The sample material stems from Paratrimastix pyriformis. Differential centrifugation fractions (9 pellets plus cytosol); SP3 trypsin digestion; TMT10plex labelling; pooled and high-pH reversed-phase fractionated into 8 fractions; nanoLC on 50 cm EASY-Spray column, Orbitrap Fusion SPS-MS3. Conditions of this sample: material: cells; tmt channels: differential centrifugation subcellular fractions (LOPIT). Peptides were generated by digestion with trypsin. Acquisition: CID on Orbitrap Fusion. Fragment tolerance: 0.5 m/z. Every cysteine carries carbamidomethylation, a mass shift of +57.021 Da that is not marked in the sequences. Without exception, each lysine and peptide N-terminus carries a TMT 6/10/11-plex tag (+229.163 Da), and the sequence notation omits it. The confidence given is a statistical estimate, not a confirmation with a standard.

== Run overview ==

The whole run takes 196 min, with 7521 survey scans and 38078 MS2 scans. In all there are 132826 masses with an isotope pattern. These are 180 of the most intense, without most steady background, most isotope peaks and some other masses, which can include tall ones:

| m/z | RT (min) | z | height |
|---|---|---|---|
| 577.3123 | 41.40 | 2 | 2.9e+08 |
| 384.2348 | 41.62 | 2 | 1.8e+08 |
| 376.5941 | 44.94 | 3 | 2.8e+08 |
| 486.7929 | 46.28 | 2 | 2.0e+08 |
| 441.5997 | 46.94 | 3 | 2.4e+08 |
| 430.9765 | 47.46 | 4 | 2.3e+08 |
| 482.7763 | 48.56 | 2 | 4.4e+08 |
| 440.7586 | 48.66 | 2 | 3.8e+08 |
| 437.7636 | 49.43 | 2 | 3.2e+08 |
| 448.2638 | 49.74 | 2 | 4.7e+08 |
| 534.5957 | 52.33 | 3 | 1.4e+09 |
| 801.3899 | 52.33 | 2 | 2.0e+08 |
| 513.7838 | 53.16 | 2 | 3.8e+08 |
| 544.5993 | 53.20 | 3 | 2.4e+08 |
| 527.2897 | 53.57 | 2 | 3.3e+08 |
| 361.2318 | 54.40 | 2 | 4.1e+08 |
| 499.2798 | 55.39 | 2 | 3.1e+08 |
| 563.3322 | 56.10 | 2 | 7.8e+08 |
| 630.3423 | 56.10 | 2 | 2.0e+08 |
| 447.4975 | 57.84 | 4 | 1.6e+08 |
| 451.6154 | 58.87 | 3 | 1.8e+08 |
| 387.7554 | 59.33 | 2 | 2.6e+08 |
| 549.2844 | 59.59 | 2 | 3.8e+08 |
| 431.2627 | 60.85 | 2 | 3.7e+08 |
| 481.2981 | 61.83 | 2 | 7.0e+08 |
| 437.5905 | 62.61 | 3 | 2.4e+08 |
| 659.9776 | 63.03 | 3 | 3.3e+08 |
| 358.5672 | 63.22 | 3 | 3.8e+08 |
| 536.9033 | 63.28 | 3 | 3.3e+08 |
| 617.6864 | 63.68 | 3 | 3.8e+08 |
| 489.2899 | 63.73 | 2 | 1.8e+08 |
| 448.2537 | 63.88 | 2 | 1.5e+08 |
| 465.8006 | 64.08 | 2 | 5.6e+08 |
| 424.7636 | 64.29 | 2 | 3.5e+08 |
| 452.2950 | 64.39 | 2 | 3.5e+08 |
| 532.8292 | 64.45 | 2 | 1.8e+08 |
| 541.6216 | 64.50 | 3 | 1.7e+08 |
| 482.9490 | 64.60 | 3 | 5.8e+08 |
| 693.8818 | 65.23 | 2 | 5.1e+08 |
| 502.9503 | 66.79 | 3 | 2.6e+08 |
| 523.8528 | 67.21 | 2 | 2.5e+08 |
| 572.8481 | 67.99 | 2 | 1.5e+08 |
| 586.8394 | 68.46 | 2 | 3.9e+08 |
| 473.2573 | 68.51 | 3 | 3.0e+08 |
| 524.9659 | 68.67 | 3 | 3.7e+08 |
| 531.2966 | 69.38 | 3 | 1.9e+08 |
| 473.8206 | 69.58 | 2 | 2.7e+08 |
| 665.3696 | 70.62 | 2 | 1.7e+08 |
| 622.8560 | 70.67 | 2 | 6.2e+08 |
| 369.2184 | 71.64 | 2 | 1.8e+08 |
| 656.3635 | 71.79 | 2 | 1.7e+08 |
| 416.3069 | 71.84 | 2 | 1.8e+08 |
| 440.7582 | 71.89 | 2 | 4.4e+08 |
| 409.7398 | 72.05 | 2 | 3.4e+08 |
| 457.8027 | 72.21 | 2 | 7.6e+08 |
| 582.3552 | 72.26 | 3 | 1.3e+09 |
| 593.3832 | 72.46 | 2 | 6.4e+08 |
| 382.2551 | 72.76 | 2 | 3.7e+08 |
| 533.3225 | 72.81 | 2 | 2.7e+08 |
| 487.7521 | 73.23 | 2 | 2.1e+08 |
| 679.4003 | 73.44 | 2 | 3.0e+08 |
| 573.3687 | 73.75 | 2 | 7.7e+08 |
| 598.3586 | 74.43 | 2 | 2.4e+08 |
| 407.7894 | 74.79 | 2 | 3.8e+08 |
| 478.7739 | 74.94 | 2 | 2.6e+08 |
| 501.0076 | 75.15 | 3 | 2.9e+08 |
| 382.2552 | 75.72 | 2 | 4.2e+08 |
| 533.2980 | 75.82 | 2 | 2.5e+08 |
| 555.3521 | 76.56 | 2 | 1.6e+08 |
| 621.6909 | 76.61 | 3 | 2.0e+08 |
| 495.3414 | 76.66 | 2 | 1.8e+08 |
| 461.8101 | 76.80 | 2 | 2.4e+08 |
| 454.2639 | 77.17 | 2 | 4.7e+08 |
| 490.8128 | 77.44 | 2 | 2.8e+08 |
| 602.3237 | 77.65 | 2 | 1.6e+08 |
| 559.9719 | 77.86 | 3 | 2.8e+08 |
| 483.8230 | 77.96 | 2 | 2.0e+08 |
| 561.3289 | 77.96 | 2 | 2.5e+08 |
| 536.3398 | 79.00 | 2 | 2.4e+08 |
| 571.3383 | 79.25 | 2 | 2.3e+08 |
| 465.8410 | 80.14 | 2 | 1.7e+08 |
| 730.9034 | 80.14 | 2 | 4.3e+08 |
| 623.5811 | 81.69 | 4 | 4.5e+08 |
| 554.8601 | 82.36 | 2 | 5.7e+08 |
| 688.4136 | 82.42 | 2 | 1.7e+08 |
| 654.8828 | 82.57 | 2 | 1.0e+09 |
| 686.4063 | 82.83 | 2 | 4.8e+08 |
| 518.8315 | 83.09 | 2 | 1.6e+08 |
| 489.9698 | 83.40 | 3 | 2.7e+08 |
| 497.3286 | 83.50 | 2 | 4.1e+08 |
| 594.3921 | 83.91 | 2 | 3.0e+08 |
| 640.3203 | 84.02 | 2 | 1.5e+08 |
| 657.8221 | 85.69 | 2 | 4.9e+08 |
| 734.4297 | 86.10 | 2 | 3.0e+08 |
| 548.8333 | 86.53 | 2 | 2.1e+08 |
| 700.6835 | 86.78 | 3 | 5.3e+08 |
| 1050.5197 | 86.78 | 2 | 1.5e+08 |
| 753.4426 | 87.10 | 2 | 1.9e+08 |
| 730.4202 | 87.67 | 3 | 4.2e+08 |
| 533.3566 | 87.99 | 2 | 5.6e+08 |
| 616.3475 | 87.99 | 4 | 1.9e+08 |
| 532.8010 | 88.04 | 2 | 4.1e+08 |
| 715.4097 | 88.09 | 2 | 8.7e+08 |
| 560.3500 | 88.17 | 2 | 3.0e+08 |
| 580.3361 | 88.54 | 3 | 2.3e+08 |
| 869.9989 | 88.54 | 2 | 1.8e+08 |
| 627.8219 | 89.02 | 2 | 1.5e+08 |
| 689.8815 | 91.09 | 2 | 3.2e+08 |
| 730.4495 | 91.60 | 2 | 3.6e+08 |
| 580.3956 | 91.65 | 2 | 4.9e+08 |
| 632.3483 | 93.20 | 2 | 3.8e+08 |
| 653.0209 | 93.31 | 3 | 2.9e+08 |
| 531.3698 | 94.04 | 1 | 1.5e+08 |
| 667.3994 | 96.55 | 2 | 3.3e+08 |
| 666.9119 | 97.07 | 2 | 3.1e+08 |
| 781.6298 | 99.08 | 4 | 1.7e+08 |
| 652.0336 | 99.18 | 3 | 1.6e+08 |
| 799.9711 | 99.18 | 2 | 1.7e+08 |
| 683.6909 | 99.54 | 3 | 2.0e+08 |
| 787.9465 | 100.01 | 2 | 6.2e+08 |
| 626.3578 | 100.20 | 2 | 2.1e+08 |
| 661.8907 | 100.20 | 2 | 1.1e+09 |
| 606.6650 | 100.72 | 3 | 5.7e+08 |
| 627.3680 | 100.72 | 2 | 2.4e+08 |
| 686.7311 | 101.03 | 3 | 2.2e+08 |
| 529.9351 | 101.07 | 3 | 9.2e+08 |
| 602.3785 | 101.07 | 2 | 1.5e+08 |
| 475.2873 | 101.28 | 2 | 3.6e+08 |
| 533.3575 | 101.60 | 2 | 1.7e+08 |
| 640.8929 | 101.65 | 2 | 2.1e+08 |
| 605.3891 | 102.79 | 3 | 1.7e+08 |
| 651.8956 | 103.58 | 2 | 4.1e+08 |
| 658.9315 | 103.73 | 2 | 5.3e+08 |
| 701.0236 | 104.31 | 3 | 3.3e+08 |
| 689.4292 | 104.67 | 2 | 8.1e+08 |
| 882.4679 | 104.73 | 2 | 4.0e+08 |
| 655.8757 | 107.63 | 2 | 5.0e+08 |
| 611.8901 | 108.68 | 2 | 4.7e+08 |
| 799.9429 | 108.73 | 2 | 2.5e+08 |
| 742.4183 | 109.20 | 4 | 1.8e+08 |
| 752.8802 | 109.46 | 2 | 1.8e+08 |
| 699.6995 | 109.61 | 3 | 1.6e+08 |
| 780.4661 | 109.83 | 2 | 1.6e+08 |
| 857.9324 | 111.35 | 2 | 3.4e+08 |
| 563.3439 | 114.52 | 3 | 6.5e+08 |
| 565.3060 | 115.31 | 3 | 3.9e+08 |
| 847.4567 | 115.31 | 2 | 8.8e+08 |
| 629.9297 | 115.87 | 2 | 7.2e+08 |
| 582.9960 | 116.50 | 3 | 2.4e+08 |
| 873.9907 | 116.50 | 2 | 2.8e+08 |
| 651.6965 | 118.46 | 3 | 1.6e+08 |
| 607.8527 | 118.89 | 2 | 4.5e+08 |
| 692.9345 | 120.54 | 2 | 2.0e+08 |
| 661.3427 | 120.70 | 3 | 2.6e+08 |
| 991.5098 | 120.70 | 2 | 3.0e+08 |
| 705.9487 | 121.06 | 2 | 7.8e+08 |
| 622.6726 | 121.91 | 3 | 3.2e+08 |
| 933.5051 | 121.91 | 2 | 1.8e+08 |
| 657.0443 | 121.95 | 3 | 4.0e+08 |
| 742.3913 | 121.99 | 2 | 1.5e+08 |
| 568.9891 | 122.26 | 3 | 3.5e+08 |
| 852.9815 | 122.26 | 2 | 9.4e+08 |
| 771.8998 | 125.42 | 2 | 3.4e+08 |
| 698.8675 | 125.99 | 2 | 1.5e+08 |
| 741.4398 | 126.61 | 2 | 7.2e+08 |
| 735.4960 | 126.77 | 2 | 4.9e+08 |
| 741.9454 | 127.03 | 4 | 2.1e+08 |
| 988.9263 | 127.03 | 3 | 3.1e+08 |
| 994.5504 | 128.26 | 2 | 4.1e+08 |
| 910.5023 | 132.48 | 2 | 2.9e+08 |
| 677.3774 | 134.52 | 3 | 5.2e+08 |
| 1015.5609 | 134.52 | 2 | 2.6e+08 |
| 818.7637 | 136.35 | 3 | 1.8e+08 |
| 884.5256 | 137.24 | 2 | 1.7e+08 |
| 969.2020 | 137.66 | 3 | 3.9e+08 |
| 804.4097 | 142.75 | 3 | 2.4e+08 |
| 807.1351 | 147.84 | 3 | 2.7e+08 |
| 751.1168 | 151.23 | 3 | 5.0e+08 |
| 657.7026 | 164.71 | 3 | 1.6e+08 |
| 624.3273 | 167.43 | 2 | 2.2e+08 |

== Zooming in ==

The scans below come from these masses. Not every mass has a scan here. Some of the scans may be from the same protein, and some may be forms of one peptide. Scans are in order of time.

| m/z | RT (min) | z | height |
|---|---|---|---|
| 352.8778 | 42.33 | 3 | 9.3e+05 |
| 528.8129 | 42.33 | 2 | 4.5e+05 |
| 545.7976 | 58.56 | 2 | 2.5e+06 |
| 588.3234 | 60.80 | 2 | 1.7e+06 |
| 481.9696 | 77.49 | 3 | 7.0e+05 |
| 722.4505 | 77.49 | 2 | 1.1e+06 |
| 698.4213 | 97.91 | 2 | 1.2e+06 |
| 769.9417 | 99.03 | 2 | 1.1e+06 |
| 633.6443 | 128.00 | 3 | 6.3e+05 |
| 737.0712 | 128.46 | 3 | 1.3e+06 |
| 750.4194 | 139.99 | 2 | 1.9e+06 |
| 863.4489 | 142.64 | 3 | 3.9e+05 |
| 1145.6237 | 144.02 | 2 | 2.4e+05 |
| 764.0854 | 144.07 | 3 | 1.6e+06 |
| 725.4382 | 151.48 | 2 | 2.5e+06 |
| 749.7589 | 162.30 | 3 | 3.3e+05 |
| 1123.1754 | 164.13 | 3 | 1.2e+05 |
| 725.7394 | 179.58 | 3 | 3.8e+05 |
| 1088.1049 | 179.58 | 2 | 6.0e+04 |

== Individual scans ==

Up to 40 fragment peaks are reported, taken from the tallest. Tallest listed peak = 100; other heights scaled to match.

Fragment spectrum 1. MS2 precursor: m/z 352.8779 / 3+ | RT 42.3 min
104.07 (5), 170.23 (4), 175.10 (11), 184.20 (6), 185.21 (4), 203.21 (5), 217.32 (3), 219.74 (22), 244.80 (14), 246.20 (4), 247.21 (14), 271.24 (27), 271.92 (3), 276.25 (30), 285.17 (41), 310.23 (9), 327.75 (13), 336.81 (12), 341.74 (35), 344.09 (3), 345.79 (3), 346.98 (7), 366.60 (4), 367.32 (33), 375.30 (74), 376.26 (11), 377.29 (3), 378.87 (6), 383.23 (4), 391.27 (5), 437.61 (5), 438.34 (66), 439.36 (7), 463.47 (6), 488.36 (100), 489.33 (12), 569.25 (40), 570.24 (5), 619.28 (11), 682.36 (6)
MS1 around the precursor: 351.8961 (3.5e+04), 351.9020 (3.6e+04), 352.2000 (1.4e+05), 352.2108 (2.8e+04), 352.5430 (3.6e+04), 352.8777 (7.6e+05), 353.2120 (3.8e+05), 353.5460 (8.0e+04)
Suggested sequence: HAMLVTR, 99%
Fragment ions:
ion	m/z
M immonium	104.07
y1	175.10
b1++	184.20
b2++	219.74
y4++	244.80
y2	276.25
b3++	285.17
y5++	310.23
y6-H2O++	336.81
b4++	341.74
y6++	345.79
b1	367.32
y3	375.30
y3 isotope	376.26
b5++	391.27
b2	438.34
b2 isotope	439.36
y4	488.36
y4 isotope	489.33
b3	569.25
b3 isotope	570.24
y5	619.28
b4	682.36

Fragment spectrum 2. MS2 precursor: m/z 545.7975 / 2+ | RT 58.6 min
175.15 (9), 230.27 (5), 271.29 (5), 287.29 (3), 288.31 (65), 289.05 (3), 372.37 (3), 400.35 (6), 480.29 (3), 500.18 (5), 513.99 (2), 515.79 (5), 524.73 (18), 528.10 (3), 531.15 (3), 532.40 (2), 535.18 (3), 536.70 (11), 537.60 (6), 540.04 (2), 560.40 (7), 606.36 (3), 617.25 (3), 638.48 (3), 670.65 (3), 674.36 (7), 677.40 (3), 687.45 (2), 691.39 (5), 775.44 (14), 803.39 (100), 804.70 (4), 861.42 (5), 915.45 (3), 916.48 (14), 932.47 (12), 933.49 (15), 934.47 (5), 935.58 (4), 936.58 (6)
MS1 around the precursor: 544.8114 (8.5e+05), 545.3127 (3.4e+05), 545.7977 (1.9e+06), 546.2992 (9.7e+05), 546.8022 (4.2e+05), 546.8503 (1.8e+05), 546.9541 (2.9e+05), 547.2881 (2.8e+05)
Suggested sequence: GLCGGELR, 99%
Fragment ions:
ion	m/z
y1	175.15
y2-NH3	271.29
b1	287.29
y2	288.31
a2	372.37
b2	400.35
a3	532.40
prec-H2O++	536.70
b3	560.40
b4	617.25
y6	691.39
a6	775.44
b6	803.39
b7	916.48

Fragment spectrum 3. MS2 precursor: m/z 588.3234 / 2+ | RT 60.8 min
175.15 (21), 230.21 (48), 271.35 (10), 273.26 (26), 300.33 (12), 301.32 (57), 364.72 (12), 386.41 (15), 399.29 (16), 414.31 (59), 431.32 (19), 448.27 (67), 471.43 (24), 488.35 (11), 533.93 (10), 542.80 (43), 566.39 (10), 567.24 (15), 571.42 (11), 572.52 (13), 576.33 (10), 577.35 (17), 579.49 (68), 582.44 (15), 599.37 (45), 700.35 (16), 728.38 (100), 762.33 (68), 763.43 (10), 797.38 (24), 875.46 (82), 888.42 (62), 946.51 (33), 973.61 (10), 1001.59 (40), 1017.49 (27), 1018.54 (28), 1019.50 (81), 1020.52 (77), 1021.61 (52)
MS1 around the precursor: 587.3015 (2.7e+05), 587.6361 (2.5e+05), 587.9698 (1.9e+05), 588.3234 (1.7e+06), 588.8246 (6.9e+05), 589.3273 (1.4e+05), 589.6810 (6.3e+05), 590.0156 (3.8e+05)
Suggested sequence: ALGQECLR, 99%
Fragment ions:
ion	m/z
y1	175.15
a1	273.26
b1	301.32
a2	386.41
b2	414.31
y3-NH3	431.32
y3	448.27
b3	471.43
a4	571.42
y4	577.35
prec-H2O++	579.49
b4-NH3	582.44
b4	599.37
b5	728.38
y6	762.33
y6 isotope	763.43
y7	875.46
b6	888.42
b7	1001.59

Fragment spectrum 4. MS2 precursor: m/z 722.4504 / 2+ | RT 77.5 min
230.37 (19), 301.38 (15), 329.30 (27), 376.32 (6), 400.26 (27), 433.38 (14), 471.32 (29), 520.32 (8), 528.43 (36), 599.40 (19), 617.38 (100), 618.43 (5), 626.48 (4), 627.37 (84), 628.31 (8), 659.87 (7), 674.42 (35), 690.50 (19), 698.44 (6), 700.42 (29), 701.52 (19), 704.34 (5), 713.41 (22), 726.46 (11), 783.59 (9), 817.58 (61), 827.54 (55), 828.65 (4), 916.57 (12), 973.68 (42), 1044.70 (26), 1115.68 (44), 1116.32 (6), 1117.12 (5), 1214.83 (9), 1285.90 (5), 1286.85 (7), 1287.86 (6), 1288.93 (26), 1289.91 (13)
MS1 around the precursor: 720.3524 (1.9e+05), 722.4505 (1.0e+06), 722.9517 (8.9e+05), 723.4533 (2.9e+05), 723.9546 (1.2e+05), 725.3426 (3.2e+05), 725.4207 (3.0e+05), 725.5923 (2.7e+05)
Suggested sequence: VAAGVVTPSGK, 99%
Fragment ions:
ion	m/z
a1	301.38
b1	329.30
y1	376.32
b2	400.26
y2	433.38
b3	471.32
y3	520.32
b4	528.43
y4-H2O or a5	599.40
y4	617.38
y4 isotope	618.43
b5	627.37
b5 isotope	628.31
a6	698.44
y5-H2O	700.42
prec-H2O++	713.41
b6	726.46
y6	817.58
b7	827.54
b7 isotope	828.65
y7	916.57
y8	973.68
y9	1044.70
y10	1115.68

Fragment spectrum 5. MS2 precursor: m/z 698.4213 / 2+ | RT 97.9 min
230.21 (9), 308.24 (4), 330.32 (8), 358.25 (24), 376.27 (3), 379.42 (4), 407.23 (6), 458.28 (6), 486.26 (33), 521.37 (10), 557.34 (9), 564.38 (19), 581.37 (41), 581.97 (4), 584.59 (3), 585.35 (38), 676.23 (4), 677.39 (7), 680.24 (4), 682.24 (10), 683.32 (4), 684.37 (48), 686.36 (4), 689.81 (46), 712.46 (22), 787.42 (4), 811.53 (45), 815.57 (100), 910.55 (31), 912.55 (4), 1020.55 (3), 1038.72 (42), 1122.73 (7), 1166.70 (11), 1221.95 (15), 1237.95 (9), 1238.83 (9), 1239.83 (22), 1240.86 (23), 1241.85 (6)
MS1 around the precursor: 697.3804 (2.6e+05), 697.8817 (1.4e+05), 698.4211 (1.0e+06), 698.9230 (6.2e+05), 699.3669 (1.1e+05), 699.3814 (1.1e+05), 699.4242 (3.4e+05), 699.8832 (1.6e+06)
Suggested sequence: QQVVMPPLVR, 99%
Fragment ions:
ion	m/z
a1	330.32
b1	358.25
a2	458.28
b2	486.26
a3	557.34
y5-NH3	564.38
y5	581.37
b3	585.35
b4	684.37
prec-H2O++	689.81
y6	712.46
a5	787.42
y7	811.53
b5	815.57
y8	910.55
b6	912.55
y9-H2O	1020.55
y9	1038.72
b8	1122.73
b9	1221.95

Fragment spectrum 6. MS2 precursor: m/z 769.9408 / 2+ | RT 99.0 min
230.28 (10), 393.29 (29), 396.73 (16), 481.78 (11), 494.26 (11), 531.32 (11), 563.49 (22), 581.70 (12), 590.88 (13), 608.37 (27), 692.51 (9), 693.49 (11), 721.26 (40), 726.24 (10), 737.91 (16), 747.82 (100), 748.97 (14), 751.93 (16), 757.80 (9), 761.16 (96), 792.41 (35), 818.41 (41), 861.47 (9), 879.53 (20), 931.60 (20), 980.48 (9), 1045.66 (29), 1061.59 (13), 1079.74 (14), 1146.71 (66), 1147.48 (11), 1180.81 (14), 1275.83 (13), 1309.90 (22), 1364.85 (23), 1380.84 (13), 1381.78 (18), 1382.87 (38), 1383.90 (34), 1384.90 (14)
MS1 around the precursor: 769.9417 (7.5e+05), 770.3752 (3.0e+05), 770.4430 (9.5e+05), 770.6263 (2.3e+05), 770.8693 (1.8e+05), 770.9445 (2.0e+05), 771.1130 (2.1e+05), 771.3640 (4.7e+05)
Suggested sequence: YTNLASTVTLAR, 99%
Fragment ions:
ion	m/z
b1	393.29
b2	494.26
b3	608.37
a4	693.49
prec-H2O++	761.16
b5	792.41
y8	818.41
b6-H2O	861.47
b6	879.53
y9	931.60
b7	980.48
y10	1045.66
b8-H2O	1061.59
b8	1079.74
y11	1146.71
b9	1180.81
b10-H2O	1275.83
b11	1364.85

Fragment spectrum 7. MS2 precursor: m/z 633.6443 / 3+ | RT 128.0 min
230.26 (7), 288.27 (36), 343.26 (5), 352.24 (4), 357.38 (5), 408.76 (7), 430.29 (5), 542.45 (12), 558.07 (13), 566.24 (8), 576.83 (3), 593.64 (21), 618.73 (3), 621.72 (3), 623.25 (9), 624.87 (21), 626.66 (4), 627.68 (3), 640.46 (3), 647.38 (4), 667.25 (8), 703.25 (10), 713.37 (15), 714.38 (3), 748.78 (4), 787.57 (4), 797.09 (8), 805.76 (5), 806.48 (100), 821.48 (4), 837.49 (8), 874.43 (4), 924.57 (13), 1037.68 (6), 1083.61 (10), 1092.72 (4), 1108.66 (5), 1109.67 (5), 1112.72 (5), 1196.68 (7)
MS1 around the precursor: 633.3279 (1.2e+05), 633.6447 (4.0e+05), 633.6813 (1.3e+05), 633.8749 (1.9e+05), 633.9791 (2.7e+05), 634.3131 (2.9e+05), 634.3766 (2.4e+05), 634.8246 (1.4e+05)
Suggested sequence: MMMPTFDIHYDLR, 99%
Fragment ions:
ion	m/z
y2	288.27
y5++	352.24
y6++	408.76
b7++	542.45
y4	566.24
b3	623.25
b9++	667.25
y5	703.25
b10++	748.78
b11++	806.48
b5	821.48
b7	1083.61
b8	1196.68

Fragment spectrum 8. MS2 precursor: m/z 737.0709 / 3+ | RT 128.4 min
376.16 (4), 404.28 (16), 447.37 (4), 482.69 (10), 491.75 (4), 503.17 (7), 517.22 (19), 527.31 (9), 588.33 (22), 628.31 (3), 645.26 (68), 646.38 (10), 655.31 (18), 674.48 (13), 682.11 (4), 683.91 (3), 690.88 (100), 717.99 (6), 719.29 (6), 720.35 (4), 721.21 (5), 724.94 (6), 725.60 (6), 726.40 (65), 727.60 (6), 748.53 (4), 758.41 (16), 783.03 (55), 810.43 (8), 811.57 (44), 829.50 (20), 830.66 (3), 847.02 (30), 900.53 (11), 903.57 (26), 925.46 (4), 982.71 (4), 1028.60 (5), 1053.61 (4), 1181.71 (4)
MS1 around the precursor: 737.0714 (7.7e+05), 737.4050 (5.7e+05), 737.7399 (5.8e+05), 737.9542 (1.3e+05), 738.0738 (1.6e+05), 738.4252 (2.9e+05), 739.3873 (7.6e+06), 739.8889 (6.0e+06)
Suggested sequence: LCPPLTAAQQAALGAINDR, 99%
Fragment ions:
ion	m/z
y3	404.28
b2	503.17
y4	517.22
b8++	527.31
y5	588.33
y6-NH3	628.31
y6	645.26
y6 isotope	646.38
b10++	655.31
b11-H2O++	682.11
b11++	690.88
b12++	726.40
y7	758.41
b13++	783.03
b5	810.43
b14++	811.57
y8	829.50
y8 isotope	830.66
b15++	847.02
y9	900.53
b16++	903.57
b7	982.71
y10	1028.60
b8	1053.61
b9	1181.71

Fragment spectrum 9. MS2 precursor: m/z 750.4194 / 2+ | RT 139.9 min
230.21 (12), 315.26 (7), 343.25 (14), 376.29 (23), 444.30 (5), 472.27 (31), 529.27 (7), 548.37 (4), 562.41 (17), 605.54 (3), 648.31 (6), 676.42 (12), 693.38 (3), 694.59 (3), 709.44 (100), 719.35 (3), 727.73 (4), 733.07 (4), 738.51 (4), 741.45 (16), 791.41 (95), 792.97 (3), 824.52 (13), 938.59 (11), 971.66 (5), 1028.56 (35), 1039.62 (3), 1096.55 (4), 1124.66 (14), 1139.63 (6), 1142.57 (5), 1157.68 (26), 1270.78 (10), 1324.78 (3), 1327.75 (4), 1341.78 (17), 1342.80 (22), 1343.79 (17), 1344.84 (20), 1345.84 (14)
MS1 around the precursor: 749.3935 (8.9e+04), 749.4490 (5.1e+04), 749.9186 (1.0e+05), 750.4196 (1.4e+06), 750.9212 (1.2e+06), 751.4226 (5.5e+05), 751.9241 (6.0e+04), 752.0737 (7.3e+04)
Suggested sequence: LEGFDFWK, 99%
Fragment ions:
ion	m/z
a1	315.26
b1	343.25
y1	376.29
a2	444.30
b2	472.27
b3	529.27
y2	562.41
a4	648.31
b4	676.42
y3	709.44
prec-H2O++	741.45
b5	791.41
y4	824.52
b6	938.59
y5	971.66
y6	1028.56
a7	1096.55
b7	1124.66
y7-H2O	1139.63
y7	1157.68

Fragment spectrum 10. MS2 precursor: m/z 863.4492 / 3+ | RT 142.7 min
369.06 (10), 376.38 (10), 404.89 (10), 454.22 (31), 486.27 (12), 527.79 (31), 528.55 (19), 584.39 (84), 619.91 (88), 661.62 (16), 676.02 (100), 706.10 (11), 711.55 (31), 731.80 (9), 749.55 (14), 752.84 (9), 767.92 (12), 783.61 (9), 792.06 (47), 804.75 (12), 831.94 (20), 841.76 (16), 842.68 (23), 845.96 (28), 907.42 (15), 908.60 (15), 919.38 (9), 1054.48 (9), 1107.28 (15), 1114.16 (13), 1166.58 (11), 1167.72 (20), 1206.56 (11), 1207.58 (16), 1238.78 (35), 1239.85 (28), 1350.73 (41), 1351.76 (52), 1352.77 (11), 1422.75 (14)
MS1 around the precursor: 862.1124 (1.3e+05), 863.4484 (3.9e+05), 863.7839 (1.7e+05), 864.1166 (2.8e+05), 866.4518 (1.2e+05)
Suggested sequence: GAQGPPAVFLAPSPGGGFVSAMGMR, 90%
Fragment ions:
ion	m/z
y7++	376.38
b7++	404.89
b3	486.27
b9++	527.79
b11++	619.91
y14++	676.02
y15++	711.55
y16++	767.92
y17++	841.76
b17++	845.96
b8	907.42
b18++	919.38
b9	1054.48
y23-H2O++	1107.28
y12	1166.58
b10	1167.72
b24++	1207.58
b11	1238.78
b11 isotope	1239.85
y14	1350.73
b13	1422.75

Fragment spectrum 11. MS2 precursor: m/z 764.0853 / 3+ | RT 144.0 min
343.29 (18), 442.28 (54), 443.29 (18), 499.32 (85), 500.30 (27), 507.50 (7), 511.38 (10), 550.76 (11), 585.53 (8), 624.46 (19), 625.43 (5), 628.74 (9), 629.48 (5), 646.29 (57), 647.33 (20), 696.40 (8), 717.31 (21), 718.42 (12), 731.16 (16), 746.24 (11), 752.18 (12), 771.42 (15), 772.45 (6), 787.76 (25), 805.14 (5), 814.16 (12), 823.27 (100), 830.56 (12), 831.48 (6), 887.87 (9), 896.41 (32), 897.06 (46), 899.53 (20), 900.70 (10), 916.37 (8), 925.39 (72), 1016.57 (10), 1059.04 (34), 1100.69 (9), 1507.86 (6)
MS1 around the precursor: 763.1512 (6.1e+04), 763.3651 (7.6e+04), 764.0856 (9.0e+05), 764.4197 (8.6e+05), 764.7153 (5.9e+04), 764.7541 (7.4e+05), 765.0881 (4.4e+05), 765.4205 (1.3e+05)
Suggested sequence: LPALFQGGSSSGELAFGPAVR, 99%
Fragment ions:
ion	m/z
b1	343.29
y4	442.28
y4 isotope	443.29
y5	499.32
y5 isotope	500.30
b8++	507.50
b3	511.38
b10-H2O++	585.53
b4	624.46
b4 isotope	625.43
y6	646.29
y6 isotope	647.33
y15++	696.40
y7	717.31
y7 isotope	718.42
b13++	731.16
b5	771.42
b5 isotope	772.45
b14++	787.76
b15-H2O++	814.16
b15++	823.27
y8	830.56
y8 isotope	831.48
b16++	896.41
b6	899.53
b6 isotope	900.70
b17++	925.39
y10	1016.57
b20++	1059.04
b9	1100.69

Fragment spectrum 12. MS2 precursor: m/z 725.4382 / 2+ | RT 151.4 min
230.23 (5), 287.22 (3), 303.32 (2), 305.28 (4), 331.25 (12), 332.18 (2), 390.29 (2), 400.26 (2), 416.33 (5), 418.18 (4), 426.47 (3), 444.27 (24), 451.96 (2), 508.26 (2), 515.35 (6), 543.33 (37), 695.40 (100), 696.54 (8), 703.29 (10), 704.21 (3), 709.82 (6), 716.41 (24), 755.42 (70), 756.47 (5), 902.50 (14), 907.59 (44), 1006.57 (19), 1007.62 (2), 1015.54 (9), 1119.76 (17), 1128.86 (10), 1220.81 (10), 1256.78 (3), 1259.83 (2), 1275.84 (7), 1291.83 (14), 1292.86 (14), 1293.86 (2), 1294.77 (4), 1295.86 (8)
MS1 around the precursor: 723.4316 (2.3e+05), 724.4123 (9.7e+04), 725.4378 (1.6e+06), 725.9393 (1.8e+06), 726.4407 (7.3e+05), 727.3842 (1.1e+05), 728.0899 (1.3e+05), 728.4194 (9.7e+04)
Suggested sequence: TIVPDFILFR, 99%
Fragment ions:
ion	m/z
a1	303.32
y2-NH3	305.28
b1	331.25
a2	416.33
y3-NH3	418.18
b2	444.27
a3	515.35
b3	543.33
y5	695.40
y5 isotope	696.54
prec-H2O++	716.41
b5	755.42
b5 isotope	756.47
b6	902.50
y7	907.59
y8	1006.57
y8 isotope	1007.62
b7	1015.54
y9	1119.76
b8	1128.86
b9	1275.84

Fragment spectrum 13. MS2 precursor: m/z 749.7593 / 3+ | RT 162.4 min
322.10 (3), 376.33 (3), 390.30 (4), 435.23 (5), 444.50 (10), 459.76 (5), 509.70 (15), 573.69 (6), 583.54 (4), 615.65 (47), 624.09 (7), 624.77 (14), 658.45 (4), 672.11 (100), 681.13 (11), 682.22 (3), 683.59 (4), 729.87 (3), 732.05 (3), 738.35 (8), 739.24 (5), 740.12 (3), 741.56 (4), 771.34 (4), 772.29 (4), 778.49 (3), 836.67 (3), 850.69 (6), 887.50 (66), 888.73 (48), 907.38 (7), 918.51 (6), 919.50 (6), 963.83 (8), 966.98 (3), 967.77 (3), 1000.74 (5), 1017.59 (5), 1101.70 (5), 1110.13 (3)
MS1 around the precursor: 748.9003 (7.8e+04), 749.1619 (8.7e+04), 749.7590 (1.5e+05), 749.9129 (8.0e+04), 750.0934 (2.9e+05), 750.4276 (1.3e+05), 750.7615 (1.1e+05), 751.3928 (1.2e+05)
Suggested sequence: VAEEIFVETLPNQIIFR, 99%
Fragment ions:
ion	m/z
y2	322.10
y3	435.23
y7++	444.50
b7++	509.70
y10++ or b9-H2O++	615.65
b9++	624.77
b10-H2O++	672.11
b10++	681.13
b5	771.34
y7	887.50
b6	918.51
y8	1000.74
b7	1017.59
y9	1101.70

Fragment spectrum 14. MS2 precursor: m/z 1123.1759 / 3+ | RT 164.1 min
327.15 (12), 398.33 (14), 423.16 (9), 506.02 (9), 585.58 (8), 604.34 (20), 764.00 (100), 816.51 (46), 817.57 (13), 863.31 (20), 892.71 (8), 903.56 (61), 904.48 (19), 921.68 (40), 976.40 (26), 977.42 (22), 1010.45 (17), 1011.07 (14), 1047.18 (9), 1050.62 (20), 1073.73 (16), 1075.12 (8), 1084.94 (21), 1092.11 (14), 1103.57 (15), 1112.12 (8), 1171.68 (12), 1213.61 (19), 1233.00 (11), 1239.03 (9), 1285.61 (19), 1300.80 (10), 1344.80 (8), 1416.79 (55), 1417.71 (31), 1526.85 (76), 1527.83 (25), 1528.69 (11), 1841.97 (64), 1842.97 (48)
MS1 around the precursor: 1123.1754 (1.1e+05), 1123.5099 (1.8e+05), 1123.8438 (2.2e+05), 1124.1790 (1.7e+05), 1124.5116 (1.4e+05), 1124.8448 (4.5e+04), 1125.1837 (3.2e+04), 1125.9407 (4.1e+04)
Suggested sequence: QFVCVFCDMPNDVPESYFSPLDAGGMR, 90%
Fragment ions:
ion	m/z
b6++	506.02
b3	604.34
y14++	764.00
y8	816.51
y8 isotope	817.57
y9	903.56
y9 isotope	904.48
b13++	921.68
y18++	976.40
b6	1010.45
y10	1050.62
y11	1213.61
b18++	1233.00
b8	1285.61
y12	1300.80
b9	1416.79
b9 isotope	1417.71
y14	1526.85
y14 isotope	1527.83
b13	1841.97
b13 isotope	1842.97

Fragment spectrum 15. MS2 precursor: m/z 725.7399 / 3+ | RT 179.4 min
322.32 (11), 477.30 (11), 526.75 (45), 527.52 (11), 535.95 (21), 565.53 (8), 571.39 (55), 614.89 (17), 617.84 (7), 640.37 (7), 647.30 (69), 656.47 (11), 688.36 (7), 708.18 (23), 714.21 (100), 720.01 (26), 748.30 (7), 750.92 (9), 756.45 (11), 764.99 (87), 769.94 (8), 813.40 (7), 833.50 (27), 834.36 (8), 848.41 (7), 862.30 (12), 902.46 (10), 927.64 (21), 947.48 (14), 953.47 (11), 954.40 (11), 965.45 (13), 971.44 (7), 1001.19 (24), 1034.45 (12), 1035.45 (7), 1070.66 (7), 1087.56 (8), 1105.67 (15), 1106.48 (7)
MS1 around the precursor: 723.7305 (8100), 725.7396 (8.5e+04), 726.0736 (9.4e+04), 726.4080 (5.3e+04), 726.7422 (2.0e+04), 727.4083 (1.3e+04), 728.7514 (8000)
Suggested sequence: TLLVIDSVASNWPDLFR, 99%
Fragment ions:
ion	m/z
y2	322.32
b8-H2O++	526.75
b8++	535.95
b9++	571.39
b10++	614.89
y5	647.30
b4	656.47
prec-H2O+++	720.01
b12++	764.99
b13++	813.40
y6	833.50
y6 isotope	834.36
b15++	927.64
y7	947.48
b7-H2O	953.47
b7	971.44
b16++	1001.19
y8	1034.45
y8 isotope	1035.45
b8	1070.66
y9-H2O	1087.56
y9	1105.67
y9 isotope	1106.48

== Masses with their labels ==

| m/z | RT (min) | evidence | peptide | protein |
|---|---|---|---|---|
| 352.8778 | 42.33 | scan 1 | HAMLVTR | Uncharacterized protein (A0ABQ8UMV8) |
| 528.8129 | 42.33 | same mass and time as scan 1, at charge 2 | HAMLVTR | Uncharacterized protein (A0ABQ8UMV8) |
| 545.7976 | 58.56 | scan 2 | GLCGGELR | Synapsin Ia (A0ABQ8U993) |
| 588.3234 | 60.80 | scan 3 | ALGQECLR | Uncharacterized protein (A0ABQ8UMV8) |
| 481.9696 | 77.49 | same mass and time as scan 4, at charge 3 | VAAGVVTPSGK | Microfibrillar-associated protein 1 (A0ABQ8UKL8) |
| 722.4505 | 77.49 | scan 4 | VAAGVVTPSGK | Microfibrillar-associated protein 1 (A0ABQ8UKL8) |
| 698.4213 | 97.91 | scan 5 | QQVVMPPLVR | Uncharacterized protein (A0ABQ8UMV8) |
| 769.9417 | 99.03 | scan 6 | YTNLASTVTLAR | Uncharacterized protein (A0ABQ8UMV8) |
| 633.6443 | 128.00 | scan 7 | MMMPTFDIHYDLR | tRNA-dihydrouridine(16/17) synthase [NAD(P)(+)] (A0ABQ8UJJ8) |
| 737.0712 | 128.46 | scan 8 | LCPPLTAAQQAALGAINDR | Uncharacterized protein (A0ABQ8UMV8) |
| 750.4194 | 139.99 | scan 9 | LEGFDFWK | tRNA-dihydrouridine(16/17) synthase [NAD(P)(+)] (A0ABQ8UJJ8) |
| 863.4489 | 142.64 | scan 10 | GAQGPPAVFLAPSPGGGFVSAMGMR | Uncharacterized protein (A0ABQ8UMV8) |
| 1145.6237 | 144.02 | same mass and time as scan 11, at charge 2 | LPALFQGGSSSGELAFGPAVR | Uncharacterized protein (A0ABQ8UMV8) |
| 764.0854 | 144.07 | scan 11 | LPALFQGGSSSGELAFGPAVR | Uncharacterized protein (A0ABQ8UMV8) |
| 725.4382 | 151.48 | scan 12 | TIVPDFILFR | Synapsin Ia (A0ABQ8U993) |
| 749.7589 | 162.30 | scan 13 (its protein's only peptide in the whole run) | VAEEIFVETLPNQIIFR | Cell cycle checkpoint control protein RAD9A (A0ABQ8UKD4) (rests on one peptide) |
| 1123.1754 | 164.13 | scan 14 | QFVCVFCDMPNDVPESYFSPLDAGGMR | Uncharacterized protein (A0ABQ8UMV8) |
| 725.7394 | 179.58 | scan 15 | TLLVIDSVASNWPDLFR | Synapsin Ia (A0ABQ8U993) |
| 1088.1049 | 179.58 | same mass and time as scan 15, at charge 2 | TLLVIDSVASNWPDLFR | Synapsin Ia (A0ABQ8U993) |

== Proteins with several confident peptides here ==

- Scans 1, 3, 5, 6, 8, 10, 11 and 14: 8 peptides of Uncharacterized protein (PAPYR_5637, A0ABQ8UMV8). These scans cover residues 203-221, 230-236, 409-433, 591-617, 769-789, 883-890, 904-915 and 1169-1178 of its 1349 residues.
- Scans 2, 12 and 15: 3 peptides of Synapsin Ia (PAPYR_9103, A0ABQ8U993). These scans cover residues 29-45, 89-98 and 259-266 of its 519 residues.
- Scans 7 and 9: 2 peptides of tRNA-dihydrouridine(16/17) synthase [NAD(P)(+)] (PAPYR_6234, A0ABQ8UJJ8). These scans cover residues 12-19 and 284-296 of its 335 residues.